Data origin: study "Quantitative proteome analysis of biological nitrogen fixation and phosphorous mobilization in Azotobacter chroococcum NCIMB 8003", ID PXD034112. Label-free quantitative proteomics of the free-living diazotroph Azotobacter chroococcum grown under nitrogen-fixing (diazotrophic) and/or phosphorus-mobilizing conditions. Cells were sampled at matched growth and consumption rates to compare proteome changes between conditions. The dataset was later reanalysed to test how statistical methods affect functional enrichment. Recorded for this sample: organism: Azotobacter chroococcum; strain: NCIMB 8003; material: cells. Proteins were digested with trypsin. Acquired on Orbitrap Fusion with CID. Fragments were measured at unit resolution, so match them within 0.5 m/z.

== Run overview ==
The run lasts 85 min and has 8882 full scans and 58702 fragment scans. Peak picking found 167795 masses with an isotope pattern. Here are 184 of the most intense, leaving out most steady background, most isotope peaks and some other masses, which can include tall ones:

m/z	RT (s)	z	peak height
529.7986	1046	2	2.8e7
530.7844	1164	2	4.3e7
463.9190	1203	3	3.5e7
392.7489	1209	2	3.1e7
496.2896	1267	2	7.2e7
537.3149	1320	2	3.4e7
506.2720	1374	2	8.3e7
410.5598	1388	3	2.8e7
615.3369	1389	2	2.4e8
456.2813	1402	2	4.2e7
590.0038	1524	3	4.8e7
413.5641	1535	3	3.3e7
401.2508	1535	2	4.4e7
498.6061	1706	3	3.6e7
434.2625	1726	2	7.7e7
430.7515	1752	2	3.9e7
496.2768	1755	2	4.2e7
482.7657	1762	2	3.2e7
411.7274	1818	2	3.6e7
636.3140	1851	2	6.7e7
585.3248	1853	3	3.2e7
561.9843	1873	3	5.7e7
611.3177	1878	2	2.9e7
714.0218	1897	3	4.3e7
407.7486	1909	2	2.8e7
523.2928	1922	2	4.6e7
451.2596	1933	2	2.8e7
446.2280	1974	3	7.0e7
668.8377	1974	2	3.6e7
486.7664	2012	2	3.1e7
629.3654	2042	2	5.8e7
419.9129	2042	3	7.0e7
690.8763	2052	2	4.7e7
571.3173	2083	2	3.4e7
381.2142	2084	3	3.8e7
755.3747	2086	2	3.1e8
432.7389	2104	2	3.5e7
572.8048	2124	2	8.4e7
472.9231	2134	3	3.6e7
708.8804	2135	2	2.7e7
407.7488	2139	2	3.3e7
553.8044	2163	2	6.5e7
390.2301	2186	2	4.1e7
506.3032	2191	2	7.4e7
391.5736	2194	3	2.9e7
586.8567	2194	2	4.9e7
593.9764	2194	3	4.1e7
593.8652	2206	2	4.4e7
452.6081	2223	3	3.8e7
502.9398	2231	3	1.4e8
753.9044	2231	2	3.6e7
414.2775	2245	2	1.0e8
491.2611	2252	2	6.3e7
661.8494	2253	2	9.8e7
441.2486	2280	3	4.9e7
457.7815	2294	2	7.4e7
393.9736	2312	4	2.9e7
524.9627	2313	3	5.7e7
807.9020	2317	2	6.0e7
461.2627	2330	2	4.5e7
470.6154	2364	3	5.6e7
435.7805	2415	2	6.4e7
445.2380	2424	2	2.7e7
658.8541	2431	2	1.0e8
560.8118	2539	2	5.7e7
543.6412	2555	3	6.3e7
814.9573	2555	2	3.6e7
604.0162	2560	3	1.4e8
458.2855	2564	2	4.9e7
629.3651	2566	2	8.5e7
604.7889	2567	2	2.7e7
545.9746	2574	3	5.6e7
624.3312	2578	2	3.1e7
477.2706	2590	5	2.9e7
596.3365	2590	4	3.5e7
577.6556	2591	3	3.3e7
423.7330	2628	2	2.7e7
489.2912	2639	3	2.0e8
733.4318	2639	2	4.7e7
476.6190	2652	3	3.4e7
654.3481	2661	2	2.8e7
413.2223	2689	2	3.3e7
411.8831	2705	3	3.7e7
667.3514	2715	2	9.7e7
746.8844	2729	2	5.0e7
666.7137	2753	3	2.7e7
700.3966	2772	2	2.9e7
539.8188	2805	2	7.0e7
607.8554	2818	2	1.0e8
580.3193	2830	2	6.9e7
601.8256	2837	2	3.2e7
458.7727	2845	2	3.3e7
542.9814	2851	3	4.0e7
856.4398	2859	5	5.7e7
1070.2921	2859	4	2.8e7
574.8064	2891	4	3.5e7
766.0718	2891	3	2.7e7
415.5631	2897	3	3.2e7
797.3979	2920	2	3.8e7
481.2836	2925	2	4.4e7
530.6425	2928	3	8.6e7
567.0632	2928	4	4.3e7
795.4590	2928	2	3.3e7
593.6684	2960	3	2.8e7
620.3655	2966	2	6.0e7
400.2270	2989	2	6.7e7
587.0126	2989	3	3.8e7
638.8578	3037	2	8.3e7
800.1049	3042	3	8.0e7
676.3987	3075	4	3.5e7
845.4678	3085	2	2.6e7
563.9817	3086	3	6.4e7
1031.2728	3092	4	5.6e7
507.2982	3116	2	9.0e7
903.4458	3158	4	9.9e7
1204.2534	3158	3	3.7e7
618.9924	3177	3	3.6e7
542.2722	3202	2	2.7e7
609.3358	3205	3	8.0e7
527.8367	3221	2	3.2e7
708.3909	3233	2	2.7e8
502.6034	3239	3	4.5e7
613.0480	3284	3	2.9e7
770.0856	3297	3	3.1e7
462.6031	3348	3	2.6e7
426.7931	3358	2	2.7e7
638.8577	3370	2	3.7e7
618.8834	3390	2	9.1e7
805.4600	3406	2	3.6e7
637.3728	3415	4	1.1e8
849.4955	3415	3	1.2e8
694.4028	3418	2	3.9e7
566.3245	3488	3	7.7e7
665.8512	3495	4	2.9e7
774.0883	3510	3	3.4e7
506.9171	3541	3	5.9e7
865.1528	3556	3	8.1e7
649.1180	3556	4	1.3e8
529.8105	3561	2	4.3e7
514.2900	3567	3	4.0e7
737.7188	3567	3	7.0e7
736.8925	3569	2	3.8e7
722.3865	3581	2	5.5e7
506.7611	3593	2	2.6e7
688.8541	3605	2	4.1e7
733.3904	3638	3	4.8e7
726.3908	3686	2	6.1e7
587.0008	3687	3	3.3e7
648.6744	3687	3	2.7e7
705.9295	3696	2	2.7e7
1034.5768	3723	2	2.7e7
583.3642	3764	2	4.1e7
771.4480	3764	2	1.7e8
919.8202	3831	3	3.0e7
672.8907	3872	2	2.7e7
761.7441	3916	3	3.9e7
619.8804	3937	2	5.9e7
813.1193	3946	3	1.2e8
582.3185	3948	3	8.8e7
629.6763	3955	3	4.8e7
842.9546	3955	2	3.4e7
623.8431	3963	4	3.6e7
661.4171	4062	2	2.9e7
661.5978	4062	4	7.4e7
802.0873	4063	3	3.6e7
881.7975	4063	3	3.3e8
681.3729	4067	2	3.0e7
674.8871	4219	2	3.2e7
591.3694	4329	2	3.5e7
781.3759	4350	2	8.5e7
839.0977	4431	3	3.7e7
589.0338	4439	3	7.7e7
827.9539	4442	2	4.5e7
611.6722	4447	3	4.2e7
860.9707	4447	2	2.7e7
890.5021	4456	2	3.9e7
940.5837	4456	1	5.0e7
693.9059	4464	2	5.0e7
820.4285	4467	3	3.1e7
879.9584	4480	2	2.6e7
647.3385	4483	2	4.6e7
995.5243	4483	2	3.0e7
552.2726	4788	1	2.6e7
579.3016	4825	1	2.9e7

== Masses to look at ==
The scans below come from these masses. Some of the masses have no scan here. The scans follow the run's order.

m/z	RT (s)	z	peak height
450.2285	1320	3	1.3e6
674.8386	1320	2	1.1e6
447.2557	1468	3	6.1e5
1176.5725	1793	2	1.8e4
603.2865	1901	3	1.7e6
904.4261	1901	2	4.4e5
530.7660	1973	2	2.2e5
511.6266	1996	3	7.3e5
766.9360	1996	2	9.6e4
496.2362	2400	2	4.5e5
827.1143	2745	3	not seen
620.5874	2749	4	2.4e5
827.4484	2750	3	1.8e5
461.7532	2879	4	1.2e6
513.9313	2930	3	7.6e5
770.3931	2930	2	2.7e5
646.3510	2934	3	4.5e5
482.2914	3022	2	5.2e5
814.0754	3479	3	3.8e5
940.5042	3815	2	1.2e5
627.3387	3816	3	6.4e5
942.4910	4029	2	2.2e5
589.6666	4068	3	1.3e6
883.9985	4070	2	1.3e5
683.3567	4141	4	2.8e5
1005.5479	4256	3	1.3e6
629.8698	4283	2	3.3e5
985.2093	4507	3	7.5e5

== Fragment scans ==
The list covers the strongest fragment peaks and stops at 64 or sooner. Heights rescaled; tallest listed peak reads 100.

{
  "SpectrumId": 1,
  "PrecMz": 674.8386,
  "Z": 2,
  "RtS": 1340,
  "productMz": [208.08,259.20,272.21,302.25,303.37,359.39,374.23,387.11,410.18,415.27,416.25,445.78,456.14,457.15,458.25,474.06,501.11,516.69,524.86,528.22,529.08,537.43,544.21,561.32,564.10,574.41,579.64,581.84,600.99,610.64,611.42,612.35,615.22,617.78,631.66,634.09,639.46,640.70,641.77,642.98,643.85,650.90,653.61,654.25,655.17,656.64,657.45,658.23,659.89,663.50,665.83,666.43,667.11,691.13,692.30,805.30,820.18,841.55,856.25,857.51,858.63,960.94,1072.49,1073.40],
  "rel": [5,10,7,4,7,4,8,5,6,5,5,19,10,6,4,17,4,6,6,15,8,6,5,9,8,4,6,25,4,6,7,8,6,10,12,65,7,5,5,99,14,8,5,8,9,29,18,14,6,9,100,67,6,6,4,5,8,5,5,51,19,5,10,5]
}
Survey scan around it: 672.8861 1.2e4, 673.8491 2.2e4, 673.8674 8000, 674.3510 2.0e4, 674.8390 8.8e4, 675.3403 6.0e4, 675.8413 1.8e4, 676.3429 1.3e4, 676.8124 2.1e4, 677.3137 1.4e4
Marked peaks:
303.37 y2 +KR
374.23 y3 +A
631.66 y6 +SVA
857.51 y8 +PE
1072.49 y10 +QS
805.30 b7
259.20 b2-H2O
387.11 b3-H2O
561.32 a5
665.83 parent-H2O^2
858.63 y8 13C
1073.40 y10 13C
Peptide: EM[Oxidation]QSPESVAAKR
Confidence: 0.99
Next best: none

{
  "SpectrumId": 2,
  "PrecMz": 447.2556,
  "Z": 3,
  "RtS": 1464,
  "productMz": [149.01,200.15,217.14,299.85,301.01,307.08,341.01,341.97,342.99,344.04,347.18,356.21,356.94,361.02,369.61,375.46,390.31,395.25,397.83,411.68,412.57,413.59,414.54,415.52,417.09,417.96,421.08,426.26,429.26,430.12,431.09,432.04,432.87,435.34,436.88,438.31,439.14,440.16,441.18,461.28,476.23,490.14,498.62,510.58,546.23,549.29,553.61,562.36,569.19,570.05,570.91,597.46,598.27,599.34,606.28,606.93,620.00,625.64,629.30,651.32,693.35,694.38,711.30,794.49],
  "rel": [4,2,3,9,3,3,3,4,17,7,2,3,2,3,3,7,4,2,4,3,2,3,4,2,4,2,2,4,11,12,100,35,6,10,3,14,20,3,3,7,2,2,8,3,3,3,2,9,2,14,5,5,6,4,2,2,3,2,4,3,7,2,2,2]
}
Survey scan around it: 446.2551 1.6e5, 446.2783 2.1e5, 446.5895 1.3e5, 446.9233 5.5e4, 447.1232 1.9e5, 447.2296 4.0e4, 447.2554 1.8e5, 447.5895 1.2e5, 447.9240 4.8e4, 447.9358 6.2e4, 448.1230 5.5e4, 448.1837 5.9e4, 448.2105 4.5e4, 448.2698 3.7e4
Marked peaks:
390.31 y4
461.28 y5 +A
598.27 y6 +H
299.85 y6^2
562.36 y11^2
620.00 y12^2 +D
217.14 b2 +TD
629.30 b6
431.09 b8-H2O^2 or a4
Peptide: TDKNGIIHASVGK
Confidence: 0.99
Next best: none

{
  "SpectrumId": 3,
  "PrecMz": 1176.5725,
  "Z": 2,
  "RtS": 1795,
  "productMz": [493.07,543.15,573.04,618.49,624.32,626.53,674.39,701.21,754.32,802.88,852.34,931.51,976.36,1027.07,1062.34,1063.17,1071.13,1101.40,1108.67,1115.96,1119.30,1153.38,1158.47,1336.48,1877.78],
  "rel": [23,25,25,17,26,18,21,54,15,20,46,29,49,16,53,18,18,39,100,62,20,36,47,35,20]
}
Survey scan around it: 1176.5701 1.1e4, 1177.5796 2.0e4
Marked peaks: no ion series assigned
Peptide: unknown

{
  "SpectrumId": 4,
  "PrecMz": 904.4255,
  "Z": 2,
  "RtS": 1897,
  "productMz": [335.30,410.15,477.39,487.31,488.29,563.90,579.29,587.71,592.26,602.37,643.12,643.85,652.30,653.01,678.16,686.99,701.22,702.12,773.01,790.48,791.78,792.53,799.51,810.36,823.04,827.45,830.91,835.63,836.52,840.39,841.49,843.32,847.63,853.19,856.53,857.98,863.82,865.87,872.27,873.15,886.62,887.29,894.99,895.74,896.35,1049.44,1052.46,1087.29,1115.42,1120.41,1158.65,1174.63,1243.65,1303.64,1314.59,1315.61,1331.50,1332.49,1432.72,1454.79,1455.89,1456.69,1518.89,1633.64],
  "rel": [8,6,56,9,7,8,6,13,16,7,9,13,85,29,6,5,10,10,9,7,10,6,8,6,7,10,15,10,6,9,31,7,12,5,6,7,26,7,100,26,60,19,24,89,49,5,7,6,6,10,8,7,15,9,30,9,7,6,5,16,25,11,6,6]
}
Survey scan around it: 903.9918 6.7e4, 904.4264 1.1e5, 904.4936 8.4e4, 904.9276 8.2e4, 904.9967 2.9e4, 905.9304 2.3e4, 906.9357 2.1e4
Marked peaks:
477.39 y4
592.26 y5 +D
1174.63 y10
587.71 y10^2
1303.64 y11 +E
652.30 y11^2
840.39 y15^2
1331.50 b12
1633.64 b15 +SNT
487.31 b5-H2O
1314.59 b12-NH3
895.74 parent-H2O^2
896.35 parent-NH3^2
1315.61 b12-NH3 13C
1332.49 b12 13C
Peptide: QGFGDEPVTREDSNTR
Confidence: 0.90
Next best: none

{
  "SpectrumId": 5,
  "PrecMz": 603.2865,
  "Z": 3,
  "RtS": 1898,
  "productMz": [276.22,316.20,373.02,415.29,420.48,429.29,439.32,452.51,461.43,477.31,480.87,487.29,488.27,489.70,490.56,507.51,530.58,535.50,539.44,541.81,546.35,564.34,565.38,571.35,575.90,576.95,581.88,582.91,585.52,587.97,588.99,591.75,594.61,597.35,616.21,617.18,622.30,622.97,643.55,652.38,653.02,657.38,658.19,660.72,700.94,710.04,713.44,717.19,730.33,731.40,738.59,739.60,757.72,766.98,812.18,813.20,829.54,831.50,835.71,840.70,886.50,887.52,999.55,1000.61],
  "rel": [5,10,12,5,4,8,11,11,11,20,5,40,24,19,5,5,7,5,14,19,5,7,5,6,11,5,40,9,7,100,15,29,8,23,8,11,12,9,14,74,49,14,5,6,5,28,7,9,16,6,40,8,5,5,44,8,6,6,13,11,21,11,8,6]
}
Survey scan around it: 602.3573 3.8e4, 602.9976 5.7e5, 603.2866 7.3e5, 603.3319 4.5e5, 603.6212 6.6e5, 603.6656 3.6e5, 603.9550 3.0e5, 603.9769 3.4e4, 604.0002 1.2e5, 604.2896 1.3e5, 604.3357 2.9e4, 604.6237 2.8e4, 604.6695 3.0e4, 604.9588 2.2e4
Same neutral mass as scan 4, in a different charge state and at about the same time. The peaks in common include scan 4's y4, y10^2, y11^2 and y15^2.
Marked peaks:
276.22 y2 +TR
477.31 y4 +SN
439.32 y7^2 +RED
489.70 y8^2 +T
539.44 y9^2 +V
587.97 y10^2 +P
652.38 y11^2 +E
738.59 y13^2 +GD
812.18 y14^2 +F
541.81 y14^3
840.70 y15^2 +G
766.98 b14^2
643.55 y11-H2O^2
316.20 b3-NH3
487.29 b5-H2O
616.21 b6-H2O
617.18 b6-NH3
657.38 b12-H2O^2
710.04 y12^2 or b13^2
597.35 parent-H2O^3
Peptide: QGFGDEPVTREDSNTR
Confidence: 0.99
Next best: none

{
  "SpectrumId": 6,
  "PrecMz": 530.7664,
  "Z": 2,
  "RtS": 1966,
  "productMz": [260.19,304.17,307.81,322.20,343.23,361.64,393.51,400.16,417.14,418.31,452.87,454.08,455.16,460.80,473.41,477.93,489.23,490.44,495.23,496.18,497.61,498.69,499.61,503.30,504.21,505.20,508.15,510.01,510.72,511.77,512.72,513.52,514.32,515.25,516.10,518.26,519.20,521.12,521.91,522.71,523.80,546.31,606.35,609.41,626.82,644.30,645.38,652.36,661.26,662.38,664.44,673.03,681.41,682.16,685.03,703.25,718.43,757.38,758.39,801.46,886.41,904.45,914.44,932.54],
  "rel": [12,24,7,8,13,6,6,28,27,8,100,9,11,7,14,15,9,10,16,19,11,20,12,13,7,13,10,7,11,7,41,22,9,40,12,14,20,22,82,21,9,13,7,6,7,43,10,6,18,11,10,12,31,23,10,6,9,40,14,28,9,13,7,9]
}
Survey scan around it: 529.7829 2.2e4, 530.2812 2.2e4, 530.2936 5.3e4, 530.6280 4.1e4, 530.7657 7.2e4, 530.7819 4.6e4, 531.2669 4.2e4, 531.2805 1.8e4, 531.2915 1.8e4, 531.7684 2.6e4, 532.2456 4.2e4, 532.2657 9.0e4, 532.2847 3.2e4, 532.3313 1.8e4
Marked peaks:
343.23 y3 +PAR
400.16 y4 +G
515.25 y5 +D
644.30 y6 +E
757.38 y7 +L
904.45 y8 +M[Oxidation]
452.87 y8^2
304.17 b3 +GVM[Oxidation]
417.14 b4 +L
546.31 b5 +E
661.26 b6 +D
718.43 b7 +G
886.41 b9 +PA
518.26 a5
521.91 parent-H2O^2
418.31 b4 13C
516.10 y5 13C
645.38 y6 13C
758.39 y7 13C
Peptide: GVM[Oxidation]LEDGPAR
Confidence: 0.99
Next best: none

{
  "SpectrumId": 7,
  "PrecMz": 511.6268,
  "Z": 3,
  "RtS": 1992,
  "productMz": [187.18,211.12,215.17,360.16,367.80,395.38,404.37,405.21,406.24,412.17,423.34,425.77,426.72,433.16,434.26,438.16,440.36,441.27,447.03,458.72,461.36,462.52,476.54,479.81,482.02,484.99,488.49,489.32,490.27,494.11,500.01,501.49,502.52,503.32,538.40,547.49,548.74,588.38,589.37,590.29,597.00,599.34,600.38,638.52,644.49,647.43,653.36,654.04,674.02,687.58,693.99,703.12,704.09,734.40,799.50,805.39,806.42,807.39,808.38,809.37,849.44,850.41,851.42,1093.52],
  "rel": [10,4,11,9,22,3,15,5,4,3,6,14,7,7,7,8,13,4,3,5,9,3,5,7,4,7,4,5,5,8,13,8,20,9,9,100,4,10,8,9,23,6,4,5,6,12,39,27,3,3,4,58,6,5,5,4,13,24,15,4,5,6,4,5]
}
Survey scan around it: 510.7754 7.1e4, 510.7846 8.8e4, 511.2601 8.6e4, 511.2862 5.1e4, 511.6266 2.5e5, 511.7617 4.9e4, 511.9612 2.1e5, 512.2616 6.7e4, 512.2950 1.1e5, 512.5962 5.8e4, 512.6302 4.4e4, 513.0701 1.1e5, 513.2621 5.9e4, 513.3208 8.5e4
Marked peaks:
461.36 y4
590.29 y5 +E
734.40 y7 +GS
367.80 y7^2
849.44 y8 +D
1093.52 y10 +PF
547.49 y10^2
597.00 y11^2 +V
653.36 y12^2 +L
703.12 y13^2 +V
440.36 b4
799.50 b7 +PFD
538.40 y10-H2O^2
423.34 b4-NH3
441.27 b4 13C
462.52 y4 13C
Peptide: KVLVPFDGSESAKR
Confidence: 0.99
Next best: none

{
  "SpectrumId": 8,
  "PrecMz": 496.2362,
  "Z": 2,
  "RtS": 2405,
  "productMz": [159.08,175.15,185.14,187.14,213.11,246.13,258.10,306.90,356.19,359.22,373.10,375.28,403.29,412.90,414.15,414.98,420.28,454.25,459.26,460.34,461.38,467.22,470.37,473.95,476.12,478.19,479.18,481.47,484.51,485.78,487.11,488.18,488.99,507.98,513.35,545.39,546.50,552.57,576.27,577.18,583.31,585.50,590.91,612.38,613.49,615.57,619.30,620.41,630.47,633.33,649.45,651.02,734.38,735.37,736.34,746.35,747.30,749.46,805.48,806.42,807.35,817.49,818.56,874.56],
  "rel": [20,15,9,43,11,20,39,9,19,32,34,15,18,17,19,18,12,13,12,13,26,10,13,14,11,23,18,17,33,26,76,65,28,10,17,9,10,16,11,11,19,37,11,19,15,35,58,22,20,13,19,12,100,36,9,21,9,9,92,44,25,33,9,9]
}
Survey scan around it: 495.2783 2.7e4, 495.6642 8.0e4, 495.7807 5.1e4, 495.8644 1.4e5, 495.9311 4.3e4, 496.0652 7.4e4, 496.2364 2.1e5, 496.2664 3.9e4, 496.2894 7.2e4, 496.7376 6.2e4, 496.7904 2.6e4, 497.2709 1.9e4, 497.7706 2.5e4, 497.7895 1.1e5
Marked peaks:
175.15 y1 +R
246.13 y2 +A
359.22 y3 +L
619.30 y5 +ME
734.38 y6 +D
805.48 y7 +A
403.29 y7^2
187.14 b2 +DA
258.10 b3 +A
373.10 b4 +D
633.33 b6 +ME
746.35 b7 +L
159.08 a2
487.11 parent-H2O^2
620.41 y5 13C
735.37 y6 13C
747.30 b7 13C
806.42 y7 13C
Peptide: DAADMELAR
Confidence: 0.99
Next best: none

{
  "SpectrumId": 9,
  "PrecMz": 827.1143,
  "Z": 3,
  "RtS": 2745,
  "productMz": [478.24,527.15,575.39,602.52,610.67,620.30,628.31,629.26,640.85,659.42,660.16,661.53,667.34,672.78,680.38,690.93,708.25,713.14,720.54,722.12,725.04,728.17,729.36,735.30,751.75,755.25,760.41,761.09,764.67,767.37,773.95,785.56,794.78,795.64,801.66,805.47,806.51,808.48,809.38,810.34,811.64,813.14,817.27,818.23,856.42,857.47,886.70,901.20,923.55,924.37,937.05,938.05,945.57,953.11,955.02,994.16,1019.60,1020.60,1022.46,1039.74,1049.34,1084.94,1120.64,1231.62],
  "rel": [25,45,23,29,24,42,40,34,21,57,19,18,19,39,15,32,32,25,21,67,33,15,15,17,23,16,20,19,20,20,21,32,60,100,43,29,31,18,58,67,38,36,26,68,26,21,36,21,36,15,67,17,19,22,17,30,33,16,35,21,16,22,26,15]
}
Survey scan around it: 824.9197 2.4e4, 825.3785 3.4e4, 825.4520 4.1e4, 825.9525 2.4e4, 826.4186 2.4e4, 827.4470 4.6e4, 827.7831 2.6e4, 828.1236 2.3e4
Marked peaks:
628.31 y6
856.42 y8 +ID
1019.60 y9 +Y
1231.62 y11 +LV
886.70 y17^2
937.05 y18^2 +T
1022.46 y20^2 +GL
708.25 b7
923.55 b10 +GGT
955.02 b19^2
924.37 b10 13C
Peptide: EAHVGLTGGTPNNLVYIDGKPAQK
Confidence: 0.90
Next best: none

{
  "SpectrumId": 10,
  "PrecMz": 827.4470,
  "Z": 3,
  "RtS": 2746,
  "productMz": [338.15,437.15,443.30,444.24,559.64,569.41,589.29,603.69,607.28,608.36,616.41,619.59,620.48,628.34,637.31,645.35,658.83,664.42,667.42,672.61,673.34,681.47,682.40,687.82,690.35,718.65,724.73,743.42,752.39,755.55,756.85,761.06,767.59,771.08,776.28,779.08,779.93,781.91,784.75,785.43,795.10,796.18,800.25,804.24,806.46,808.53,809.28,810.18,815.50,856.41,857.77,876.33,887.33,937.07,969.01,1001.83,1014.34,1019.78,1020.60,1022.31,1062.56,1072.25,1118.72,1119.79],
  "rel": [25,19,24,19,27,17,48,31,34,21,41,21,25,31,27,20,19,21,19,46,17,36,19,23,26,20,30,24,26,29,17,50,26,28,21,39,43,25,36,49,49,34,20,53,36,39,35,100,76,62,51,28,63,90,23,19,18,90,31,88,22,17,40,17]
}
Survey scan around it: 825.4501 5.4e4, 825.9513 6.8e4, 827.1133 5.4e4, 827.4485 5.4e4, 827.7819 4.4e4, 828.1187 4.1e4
Marked peaks:
443.30 y4
628.34 y6 +GK
743.42 y7 +D
856.41 y8 +I
1118.72 y10 +VY
673.34 y12^2 +NL
779.08 y14^2 +PN
937.07 y18^2
1022.31 y20^2 +GL
338.15 b3 +EAH
437.15 b4 +V
607.28 b6 +GL
681.47 b14^2
690.35 b7-H2O
1119.79 y10 13C
Peptide: EAHVGLTGGTPNNLVYIDGKPAQK via the M+1 peak
Confidence: 0.98
Next best: none

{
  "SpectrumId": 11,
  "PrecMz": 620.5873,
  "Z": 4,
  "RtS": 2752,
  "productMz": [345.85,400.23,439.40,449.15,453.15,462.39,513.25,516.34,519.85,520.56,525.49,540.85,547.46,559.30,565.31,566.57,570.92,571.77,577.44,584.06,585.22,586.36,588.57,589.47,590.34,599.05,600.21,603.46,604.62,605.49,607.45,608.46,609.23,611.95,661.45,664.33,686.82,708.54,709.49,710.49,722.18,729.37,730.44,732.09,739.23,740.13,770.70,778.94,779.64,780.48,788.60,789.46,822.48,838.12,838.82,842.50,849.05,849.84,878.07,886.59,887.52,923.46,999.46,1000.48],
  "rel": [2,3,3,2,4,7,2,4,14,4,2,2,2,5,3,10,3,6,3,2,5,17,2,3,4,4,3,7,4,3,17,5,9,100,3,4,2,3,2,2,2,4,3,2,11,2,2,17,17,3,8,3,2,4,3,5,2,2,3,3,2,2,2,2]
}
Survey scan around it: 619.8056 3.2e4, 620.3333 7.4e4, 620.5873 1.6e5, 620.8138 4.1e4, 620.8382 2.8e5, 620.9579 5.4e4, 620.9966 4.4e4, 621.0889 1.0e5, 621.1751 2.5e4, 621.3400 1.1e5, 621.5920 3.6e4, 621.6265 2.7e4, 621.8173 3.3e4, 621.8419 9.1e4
Marked peaks:
778.94 y14^2
519.85 y14^3
886.59 y17^2 +GGT
607.45 b6
822.48 b9 +TGG
923.46 b10 +T
566.57 y16-H2O^3
608.46 b6 13C
Peptide: EAHVGLTGGTPNNLVYIDGKPAQK
Confidence: 0.90
Next best: none

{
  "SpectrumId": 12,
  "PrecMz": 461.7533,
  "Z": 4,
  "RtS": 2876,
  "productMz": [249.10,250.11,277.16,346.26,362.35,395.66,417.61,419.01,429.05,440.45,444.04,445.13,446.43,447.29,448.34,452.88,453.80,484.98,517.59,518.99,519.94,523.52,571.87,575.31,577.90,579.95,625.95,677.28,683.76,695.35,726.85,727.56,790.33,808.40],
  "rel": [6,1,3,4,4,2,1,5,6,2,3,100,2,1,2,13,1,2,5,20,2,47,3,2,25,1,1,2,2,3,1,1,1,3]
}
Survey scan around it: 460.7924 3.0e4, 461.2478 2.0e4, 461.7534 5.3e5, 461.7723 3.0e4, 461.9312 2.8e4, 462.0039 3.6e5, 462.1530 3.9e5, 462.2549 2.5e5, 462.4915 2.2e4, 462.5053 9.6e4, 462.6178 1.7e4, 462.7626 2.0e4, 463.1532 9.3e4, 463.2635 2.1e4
Marked peaks:
362.35 y6^2
419.01 y7^2 +L
518.99 y9^2 +LS
523.52 y14^3
577.90 y15^3 +Y
277.16 b2 +IY
695.35 b6
808.40 b7 +I
249.10 a2
Peptide: IYDSDTILSLGHTPRR
Confidence: 0.75
Next best: IYDSDTILSIGHTPRR, probability 0.20

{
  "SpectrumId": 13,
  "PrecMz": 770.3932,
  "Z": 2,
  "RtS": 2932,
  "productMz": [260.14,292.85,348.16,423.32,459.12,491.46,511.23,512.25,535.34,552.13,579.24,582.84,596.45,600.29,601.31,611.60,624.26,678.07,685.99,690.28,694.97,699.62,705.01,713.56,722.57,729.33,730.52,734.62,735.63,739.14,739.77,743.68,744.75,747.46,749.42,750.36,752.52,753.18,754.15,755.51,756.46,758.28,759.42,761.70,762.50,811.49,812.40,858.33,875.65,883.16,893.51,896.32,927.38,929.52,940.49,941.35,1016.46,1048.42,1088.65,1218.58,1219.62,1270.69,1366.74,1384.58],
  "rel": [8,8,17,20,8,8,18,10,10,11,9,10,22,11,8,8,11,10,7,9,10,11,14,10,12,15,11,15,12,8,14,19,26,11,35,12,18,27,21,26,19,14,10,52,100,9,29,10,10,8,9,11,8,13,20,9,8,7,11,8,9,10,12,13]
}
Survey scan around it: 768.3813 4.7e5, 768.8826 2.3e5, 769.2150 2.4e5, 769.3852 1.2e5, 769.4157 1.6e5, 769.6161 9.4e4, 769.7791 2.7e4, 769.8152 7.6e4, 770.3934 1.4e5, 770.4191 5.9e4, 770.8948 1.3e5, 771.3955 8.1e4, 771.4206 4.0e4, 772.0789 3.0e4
Marked peaks:
611.60 y5
811.49 y7 +SI
940.49 y8 +E
1270.69 y11 +SNE
600.29 b5
729.33 b6 +E
929.52 b8 +SI
1016.46 b9 +S
1218.58 b11 +AM
1366.74 y12-NH3
535.34 y9^2 or b10-H2O^2
761.70 parent-H2O^2
941.35 y8 13C
Peptide: RISNEESISAMFR
Confidence: 0.99
Next best: none

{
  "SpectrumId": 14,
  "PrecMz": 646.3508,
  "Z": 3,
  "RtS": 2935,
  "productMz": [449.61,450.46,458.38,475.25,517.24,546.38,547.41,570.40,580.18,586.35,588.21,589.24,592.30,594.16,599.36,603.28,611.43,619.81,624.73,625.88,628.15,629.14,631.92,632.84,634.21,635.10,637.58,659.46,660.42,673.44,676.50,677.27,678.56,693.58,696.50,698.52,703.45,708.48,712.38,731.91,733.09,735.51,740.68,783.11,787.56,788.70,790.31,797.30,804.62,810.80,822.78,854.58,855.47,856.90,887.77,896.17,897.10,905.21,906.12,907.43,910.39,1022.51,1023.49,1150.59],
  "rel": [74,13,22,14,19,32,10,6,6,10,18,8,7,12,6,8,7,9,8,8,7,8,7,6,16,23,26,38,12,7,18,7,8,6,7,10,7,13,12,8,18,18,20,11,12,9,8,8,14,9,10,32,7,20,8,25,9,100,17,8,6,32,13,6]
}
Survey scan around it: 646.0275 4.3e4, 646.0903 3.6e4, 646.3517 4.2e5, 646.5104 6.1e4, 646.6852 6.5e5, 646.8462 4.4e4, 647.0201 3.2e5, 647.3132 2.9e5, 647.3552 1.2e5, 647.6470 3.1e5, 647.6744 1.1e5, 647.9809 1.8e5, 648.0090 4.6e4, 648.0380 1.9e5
Marked peaks:
475.25 y4
546.38 y5 +A
659.46 y6 +L
787.56 y7 +K
676.50 y12^2
733.09 y13^2 +L
854.58 y15^2 +NE
905.21 y16^2 +T
586.35 b5
673.44 b6 +S
907.43 b8 +SF
1022.51 b9 +D
1150.59 b10 +Q
696.50 b12^2 +KL
731.91 b13^2 +A
458.38 y8^2 or y4-NH3
896.17 b16^2 or y16-H2O^2
547.41 y5 13C
660.42 y6 13C
1023.49 b9 13C
Peptide: KTNELSSFDQKLAWAAK
Confidence: 0.99
Next best: none

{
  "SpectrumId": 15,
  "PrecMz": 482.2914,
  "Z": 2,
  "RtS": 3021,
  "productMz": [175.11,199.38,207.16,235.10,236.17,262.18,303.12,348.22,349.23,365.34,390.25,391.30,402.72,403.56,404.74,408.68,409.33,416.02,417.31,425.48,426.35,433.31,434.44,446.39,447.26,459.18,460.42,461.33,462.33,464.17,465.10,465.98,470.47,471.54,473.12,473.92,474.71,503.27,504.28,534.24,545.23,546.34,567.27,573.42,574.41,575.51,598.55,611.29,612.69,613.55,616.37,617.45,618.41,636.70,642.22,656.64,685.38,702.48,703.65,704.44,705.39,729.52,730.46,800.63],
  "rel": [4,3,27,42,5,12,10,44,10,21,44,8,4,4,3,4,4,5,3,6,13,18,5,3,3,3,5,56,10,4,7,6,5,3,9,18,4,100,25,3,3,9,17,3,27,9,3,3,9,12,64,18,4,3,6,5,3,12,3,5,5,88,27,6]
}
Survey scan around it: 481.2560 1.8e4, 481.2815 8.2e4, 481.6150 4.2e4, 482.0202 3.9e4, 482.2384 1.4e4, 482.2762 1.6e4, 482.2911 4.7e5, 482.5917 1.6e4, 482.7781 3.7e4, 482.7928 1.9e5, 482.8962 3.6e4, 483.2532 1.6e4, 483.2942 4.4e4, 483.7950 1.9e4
Marked peaks:
175.11 y1 +R
262.18 y2 +S
390.25 y3 +Q
503.27 y4 +L
616.37 y5 +L
729.52 y6 +L
365.34 y6^2
800.63 y7 +A
235.10 b2 +YA
348.22 b3 +L
461.33 b4 +L
574.41 b5 +L
702.48 b6 +Q
685.38 b6-NH3
207.16 a2
433.31 a4
473.12 parent-H2O^2
391.30 y3 13C
462.33 b4 13C
504.28 y4 13C
575.51 b5 13C
617.45 y5 13C
703.65 b6 13C
730.46 y6 13C
Peptide: YALLLQSR
Confidence: 0.99
Next best: none

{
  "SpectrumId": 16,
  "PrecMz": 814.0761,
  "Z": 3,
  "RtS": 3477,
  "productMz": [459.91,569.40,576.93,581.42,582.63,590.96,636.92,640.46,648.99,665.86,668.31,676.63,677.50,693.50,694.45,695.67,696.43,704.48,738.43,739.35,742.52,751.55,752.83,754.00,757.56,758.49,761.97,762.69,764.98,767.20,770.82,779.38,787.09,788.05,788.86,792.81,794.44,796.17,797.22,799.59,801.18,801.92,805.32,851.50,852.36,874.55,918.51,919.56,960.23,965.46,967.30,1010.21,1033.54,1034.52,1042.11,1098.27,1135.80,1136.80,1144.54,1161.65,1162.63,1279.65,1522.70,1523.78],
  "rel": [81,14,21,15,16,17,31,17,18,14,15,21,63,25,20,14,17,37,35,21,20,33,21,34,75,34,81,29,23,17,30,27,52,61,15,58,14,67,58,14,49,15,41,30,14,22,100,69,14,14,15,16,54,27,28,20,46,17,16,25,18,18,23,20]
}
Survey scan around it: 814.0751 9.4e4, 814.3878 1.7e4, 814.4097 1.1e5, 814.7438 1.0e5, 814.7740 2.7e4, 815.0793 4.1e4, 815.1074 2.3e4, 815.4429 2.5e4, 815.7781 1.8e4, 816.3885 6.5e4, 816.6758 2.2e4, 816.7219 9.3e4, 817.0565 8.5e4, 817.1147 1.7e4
Marked peaks:
693.50 y6
918.51 y8 +PQ
459.91 y8^2
1033.54 y9 +D
1161.65 y10 +Q
581.42 y10^2
1135.80 y19^2
757.56 y19^3
851.50 b8
965.46 b9 +N
1279.65 b11 +WQ
640.46 b11^2
704.48 b12^2 +Q
1522.70 b13 +D
761.97 b13^2
874.55 b15^2 +PQ
960.23 b17^2 +GN
1098.27 b19^2 +YL
738.43 b7 or y12^2
852.36 b8 13C
919.56 y8 13C
1034.52 y9 13C
1162.63 y10 13C
1523.78 b13 13C
Peptide: VAPGEHFINWQQDPQGNYLAR
Confidence: 0.99
Next best: none

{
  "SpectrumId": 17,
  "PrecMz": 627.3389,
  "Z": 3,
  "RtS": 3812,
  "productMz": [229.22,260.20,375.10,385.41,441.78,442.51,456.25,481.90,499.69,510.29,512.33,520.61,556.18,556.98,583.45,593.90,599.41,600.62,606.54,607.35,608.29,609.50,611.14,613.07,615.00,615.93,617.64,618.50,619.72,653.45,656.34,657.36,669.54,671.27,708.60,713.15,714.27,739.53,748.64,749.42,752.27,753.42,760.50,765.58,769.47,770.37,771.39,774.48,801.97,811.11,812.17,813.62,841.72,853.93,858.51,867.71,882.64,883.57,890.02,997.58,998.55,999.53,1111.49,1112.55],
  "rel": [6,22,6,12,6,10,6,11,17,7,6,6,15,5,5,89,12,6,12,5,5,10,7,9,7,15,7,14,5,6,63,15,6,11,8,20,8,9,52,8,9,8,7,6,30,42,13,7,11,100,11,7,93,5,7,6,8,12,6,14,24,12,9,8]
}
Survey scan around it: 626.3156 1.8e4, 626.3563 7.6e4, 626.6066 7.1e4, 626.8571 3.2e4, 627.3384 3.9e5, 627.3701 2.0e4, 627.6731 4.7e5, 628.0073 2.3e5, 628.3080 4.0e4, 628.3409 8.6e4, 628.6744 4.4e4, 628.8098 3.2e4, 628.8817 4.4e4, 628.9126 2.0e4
Marked peaks:
260.20 y2 +LK
512.33 y4 +HD
599.41 y5 +S
656.34 y6 +G
769.47 y7 +L
882.64 y8 +L
441.78 y8^2
997.58 y9 +D
669.54 y12^2 +QVI
713.15 y13^2 +S
748.64 y14^2 +A
841.72 y16^2 +GE
890.02 y17^2 +P
593.90 y17^3
456.25 b5
671.27 b7 +SQ
770.37 b8 +V
883.57 b9 +I
442.51 b9^2
998.55 b10 +D
1111.49 b11 +L
613.07 b12^2 +L
811.11 b16^2
867.71 b17^2 +L
739.53 y14-H2O^2
801.97 b16-H2O^2
858.51 b17-H2O^2
385.41 y7^2 or b4
556.18 y10^2 or b11^2
657.36 y6 13C
771.39 b8 13C
999.53 b10 13C
Peptide: TPGEASQVIDLLGSHDLK
Confidence: 0.99
Next best: none

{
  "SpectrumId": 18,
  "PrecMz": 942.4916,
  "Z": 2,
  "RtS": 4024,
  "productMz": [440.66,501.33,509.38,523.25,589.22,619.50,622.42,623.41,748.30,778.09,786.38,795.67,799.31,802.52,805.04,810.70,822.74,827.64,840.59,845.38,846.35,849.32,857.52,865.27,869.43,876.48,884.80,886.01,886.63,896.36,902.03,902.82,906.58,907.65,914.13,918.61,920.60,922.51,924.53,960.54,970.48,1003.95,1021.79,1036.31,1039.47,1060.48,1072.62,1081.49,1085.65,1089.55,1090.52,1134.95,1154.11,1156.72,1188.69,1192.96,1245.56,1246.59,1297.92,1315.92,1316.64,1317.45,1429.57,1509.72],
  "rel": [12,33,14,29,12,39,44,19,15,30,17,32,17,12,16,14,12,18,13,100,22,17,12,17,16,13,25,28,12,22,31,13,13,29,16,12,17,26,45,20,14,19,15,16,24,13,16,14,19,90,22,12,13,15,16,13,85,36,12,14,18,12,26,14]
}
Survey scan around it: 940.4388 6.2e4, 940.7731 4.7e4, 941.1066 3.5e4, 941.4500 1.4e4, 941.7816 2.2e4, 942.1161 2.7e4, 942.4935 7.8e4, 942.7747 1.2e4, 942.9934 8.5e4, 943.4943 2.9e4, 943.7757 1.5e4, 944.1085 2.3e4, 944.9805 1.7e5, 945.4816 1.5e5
Marked peaks:
619.50 y5
748.30 y6 +E
845.38 y7 +P
960.54 y8 +D
1089.55 y9 +E
1188.69 y10 +V
1245.56 y11 +G
1316.64 y12 +A
1429.57 y13 +L
886.01 y17^2
795.67 b9
924.53 b10 +E
1039.47 b11 +D
1509.72 b15
622.42 b7-NH3
906.58 b10-H2O
623.41 b7-NH3 13C
846.35 y7 13C
1090.52 y9 13C
1246.59 y11 13C
1317.45 y12 13C
Peptide: LAGNVLAGVEDPEPFAER
Confidence: 0.99
Next best: none

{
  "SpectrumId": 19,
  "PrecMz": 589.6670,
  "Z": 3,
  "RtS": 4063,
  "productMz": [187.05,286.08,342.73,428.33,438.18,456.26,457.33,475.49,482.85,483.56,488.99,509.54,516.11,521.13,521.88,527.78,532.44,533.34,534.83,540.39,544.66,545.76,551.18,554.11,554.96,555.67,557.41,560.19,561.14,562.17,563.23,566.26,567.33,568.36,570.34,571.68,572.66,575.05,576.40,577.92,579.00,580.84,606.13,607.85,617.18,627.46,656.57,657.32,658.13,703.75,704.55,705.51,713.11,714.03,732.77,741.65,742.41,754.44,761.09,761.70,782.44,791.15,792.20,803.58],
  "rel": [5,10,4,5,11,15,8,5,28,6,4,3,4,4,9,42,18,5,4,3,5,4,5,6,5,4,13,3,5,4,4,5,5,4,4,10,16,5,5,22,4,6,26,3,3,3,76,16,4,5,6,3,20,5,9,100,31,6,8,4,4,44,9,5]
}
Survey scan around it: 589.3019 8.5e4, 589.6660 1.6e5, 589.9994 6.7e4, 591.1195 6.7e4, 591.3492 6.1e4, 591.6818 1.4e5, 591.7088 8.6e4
Marked peaks:
482.85 y8^2
532.44 y9^2 +V
606.13 y10^2 +F
656.57 y11^2 +T
713.11 y12^2 +L
741.65 y13^2 +G
791.15 y14^2 +V
527.78 y14^3
187.05 b2 +GE
286.08 b3 +V
456.26 b5 +GL
557.41 b6 +T
803.58 b8 +FV
438.18 y11^3 or b5-H2O
Peptide: GEVGLTFVPHLTPMIR
Confidence: 0.98
Next best: none

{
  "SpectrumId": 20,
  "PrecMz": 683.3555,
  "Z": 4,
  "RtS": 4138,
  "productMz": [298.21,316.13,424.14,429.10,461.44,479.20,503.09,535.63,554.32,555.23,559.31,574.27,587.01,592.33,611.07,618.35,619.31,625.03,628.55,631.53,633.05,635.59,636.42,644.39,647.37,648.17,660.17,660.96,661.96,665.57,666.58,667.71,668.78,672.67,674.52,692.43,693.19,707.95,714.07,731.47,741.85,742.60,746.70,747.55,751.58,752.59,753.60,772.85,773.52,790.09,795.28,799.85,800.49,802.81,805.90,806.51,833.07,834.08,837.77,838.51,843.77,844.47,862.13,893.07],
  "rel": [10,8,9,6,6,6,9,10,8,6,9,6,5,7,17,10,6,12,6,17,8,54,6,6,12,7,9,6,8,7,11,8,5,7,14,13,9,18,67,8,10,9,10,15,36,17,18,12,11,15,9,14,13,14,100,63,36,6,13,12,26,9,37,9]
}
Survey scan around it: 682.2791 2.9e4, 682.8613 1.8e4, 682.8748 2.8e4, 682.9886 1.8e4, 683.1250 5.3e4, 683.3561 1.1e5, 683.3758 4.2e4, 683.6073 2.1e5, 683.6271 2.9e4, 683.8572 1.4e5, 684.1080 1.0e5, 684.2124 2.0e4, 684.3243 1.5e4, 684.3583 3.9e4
Marked peaks:
618.35 y6
731.47 y7 +I
844.47 y8 +L
714.07 y18^3
751.58 y19^3 +I
316.13 b3 +DSI
479.20 b4 +Y
592.33 b5 +I
298.21 b3-H2O
574.27 b5-H2O
674.52 b11-H2O^2 or y12-H2O^2
805.90 y14^2 or y20^3
Peptide: DSIYIPFERDEEKYTLIDTAGVR
Confidence: 0.99
Next best: none

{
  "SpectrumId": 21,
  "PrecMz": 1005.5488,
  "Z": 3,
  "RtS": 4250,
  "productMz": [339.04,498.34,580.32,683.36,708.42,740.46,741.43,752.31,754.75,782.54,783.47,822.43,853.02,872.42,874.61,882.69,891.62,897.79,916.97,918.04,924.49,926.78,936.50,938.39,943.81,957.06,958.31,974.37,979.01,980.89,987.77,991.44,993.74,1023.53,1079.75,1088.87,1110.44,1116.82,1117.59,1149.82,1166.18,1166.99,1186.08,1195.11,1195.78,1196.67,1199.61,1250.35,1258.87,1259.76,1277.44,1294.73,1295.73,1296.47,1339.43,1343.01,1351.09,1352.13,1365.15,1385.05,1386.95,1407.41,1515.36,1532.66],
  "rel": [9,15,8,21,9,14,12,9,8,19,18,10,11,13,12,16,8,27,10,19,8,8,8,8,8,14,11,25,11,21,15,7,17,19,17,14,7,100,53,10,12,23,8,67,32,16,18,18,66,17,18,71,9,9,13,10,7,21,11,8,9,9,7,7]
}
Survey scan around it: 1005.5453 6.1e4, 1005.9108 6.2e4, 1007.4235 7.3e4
Marked peaks:
740.46 y7
936.50 y9 +PV
916.97 y18^2
1023.53 y21^2 +AAA
1116.82 y23^2 +GE
1166.18 y24^2 +V
1195.11 y25^2 +G
1258.87 y26^2 +Q
1351.09 y28^2 +LA
498.34 b5
683.36 b7 +QG
782.54 b8 +V
1110.44 b12
822.43 b9-NH3 or y8-NH3
Peptide: ALELAQGVGEAAAEALSAPQEAPVPAAEKPK via the M+1 peak
Confidence: 0.90
Next best: none

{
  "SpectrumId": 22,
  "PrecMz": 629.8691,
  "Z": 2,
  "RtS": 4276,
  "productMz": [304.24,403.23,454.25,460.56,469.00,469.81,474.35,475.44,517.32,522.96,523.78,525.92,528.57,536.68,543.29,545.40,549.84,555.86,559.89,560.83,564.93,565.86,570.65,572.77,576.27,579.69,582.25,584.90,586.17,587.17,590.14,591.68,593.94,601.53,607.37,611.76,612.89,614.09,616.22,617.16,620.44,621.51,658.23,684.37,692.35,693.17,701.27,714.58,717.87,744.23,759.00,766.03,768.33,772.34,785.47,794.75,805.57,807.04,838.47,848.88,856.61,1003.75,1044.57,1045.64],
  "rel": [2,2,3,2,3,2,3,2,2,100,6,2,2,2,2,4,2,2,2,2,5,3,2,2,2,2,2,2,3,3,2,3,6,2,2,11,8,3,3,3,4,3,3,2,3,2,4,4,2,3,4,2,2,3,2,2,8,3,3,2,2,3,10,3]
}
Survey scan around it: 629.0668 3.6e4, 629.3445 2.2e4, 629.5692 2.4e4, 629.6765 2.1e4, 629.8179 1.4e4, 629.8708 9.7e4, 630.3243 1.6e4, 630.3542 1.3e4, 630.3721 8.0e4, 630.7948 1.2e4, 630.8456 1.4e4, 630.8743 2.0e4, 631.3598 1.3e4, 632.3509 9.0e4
Marked peaks:
403.23 y3 +VER
474.35 y4 +A
545.40 y5 +A
805.57 y7 +FL
1044.57 y10 +PAA
522.96 y10^2
454.25 b5
601.53 b6 +F
714.58 b7 +L
856.61 b9 +AA
838.47 b9-H2O
1045.64 y10 13C
Peptide: TLPAAFLAAVER
Confidence: 0.99
Next best: none

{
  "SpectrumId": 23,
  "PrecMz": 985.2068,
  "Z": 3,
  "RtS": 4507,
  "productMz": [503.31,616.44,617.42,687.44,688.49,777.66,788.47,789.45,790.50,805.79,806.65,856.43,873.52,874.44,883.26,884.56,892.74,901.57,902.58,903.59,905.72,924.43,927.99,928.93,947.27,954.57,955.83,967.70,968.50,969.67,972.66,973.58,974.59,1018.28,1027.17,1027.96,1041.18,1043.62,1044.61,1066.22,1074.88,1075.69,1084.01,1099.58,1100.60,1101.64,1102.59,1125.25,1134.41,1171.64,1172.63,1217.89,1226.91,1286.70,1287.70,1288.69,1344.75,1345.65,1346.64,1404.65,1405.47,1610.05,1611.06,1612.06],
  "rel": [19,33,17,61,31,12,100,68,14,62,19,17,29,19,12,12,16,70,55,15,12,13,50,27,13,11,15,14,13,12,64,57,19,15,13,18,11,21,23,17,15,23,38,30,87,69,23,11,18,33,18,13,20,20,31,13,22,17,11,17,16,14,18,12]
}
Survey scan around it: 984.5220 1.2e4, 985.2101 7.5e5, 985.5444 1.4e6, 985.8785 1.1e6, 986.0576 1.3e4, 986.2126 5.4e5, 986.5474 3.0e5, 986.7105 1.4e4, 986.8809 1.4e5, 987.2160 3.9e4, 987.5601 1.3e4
Marked peaks:
503.31 y5
616.44 y6 +L
687.44 y7 +A
788.47 y8 +T
901.57 y9 +L
972.66 y10 +A
1043.62 y11 +A
1100.60 y12 +G
1171.64 y13 +A
1286.70 y14 +D
1610.05 y17 +PLL
805.79 y17^2
1041.18 y22^2
873.52 b8
1099.58 b10 +IL
1344.75 b13 +GST
1027.17 b21^2
1084.01 b22^2 +L
1134.41 b23^2 +T
884.56 y9-NH3
954.57 y10-H2O
1018.28 b21-H2O^2
1125.25 b23-H2O^2
856.43 b8-NH3 or y18^2
617.42 y6 13C
688.49 y7 13C
874.44 b8 13C
1101.64 y12 13C
1172.63 y13 13C
1345.65 b13 13C
Peptide: TDKGDEQVILGSTPLLDAGAALTALDAAVK
Confidence: 0.99
Next best: none

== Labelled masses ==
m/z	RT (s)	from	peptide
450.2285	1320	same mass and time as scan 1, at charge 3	EM[Oxidation]QSPESVAAKR
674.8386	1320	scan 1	EM[Oxidation]QSPESVAAKR
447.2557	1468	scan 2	TDKNGIIHASVGK
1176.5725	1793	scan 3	unknown
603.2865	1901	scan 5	QGFGDEPVTREDSNTR
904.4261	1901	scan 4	QGFGDEPVTREDSNTR
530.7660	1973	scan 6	GVM[Oxidation]LEDGPAR
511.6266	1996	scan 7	KVLVPFDGSESAKR
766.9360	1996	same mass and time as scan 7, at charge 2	KVLVPFDGSESAKR
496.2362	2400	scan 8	DAADMELAR
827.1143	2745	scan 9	EAHVGLTGGTPNNLVYIDGKPAQK
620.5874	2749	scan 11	EAHVGLTGGTPNNLVYIDGKPAQK
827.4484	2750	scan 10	EAHVGLTGGTPNNLVYIDGKPAQK via the M+1 peak
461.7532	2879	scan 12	IYDSDTILSLGHTPRR (I or L uncertain)
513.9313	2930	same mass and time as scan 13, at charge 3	RISNEESISAMFR
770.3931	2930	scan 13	RISNEESISAMFR
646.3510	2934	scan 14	KTNELSSFDQKLAWAAK
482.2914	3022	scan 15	YALLLQSR
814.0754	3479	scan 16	VAPGEHFINWQQDPQGNYLAR
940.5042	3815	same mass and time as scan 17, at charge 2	TPGEASQVIDLLGSHDLK
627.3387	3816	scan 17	TPGEASQVIDLLGSHDLK
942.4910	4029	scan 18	LAGNVLAGVEDPEPFAER
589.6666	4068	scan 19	GEVGLTFVPHLTPMIR
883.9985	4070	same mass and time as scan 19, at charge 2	GEVGLTFVPHLTPMIR
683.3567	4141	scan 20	DSIYIPFERDEEKYTLIDTAGVR
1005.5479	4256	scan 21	ALELAQGVGEAAAEALSAPQEAPVPAAEKPK via the M+1 peak
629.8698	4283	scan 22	TLPAAFLAAVER
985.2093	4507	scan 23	TDKGDEQVILGSTPLLDAGAALTALDAAVK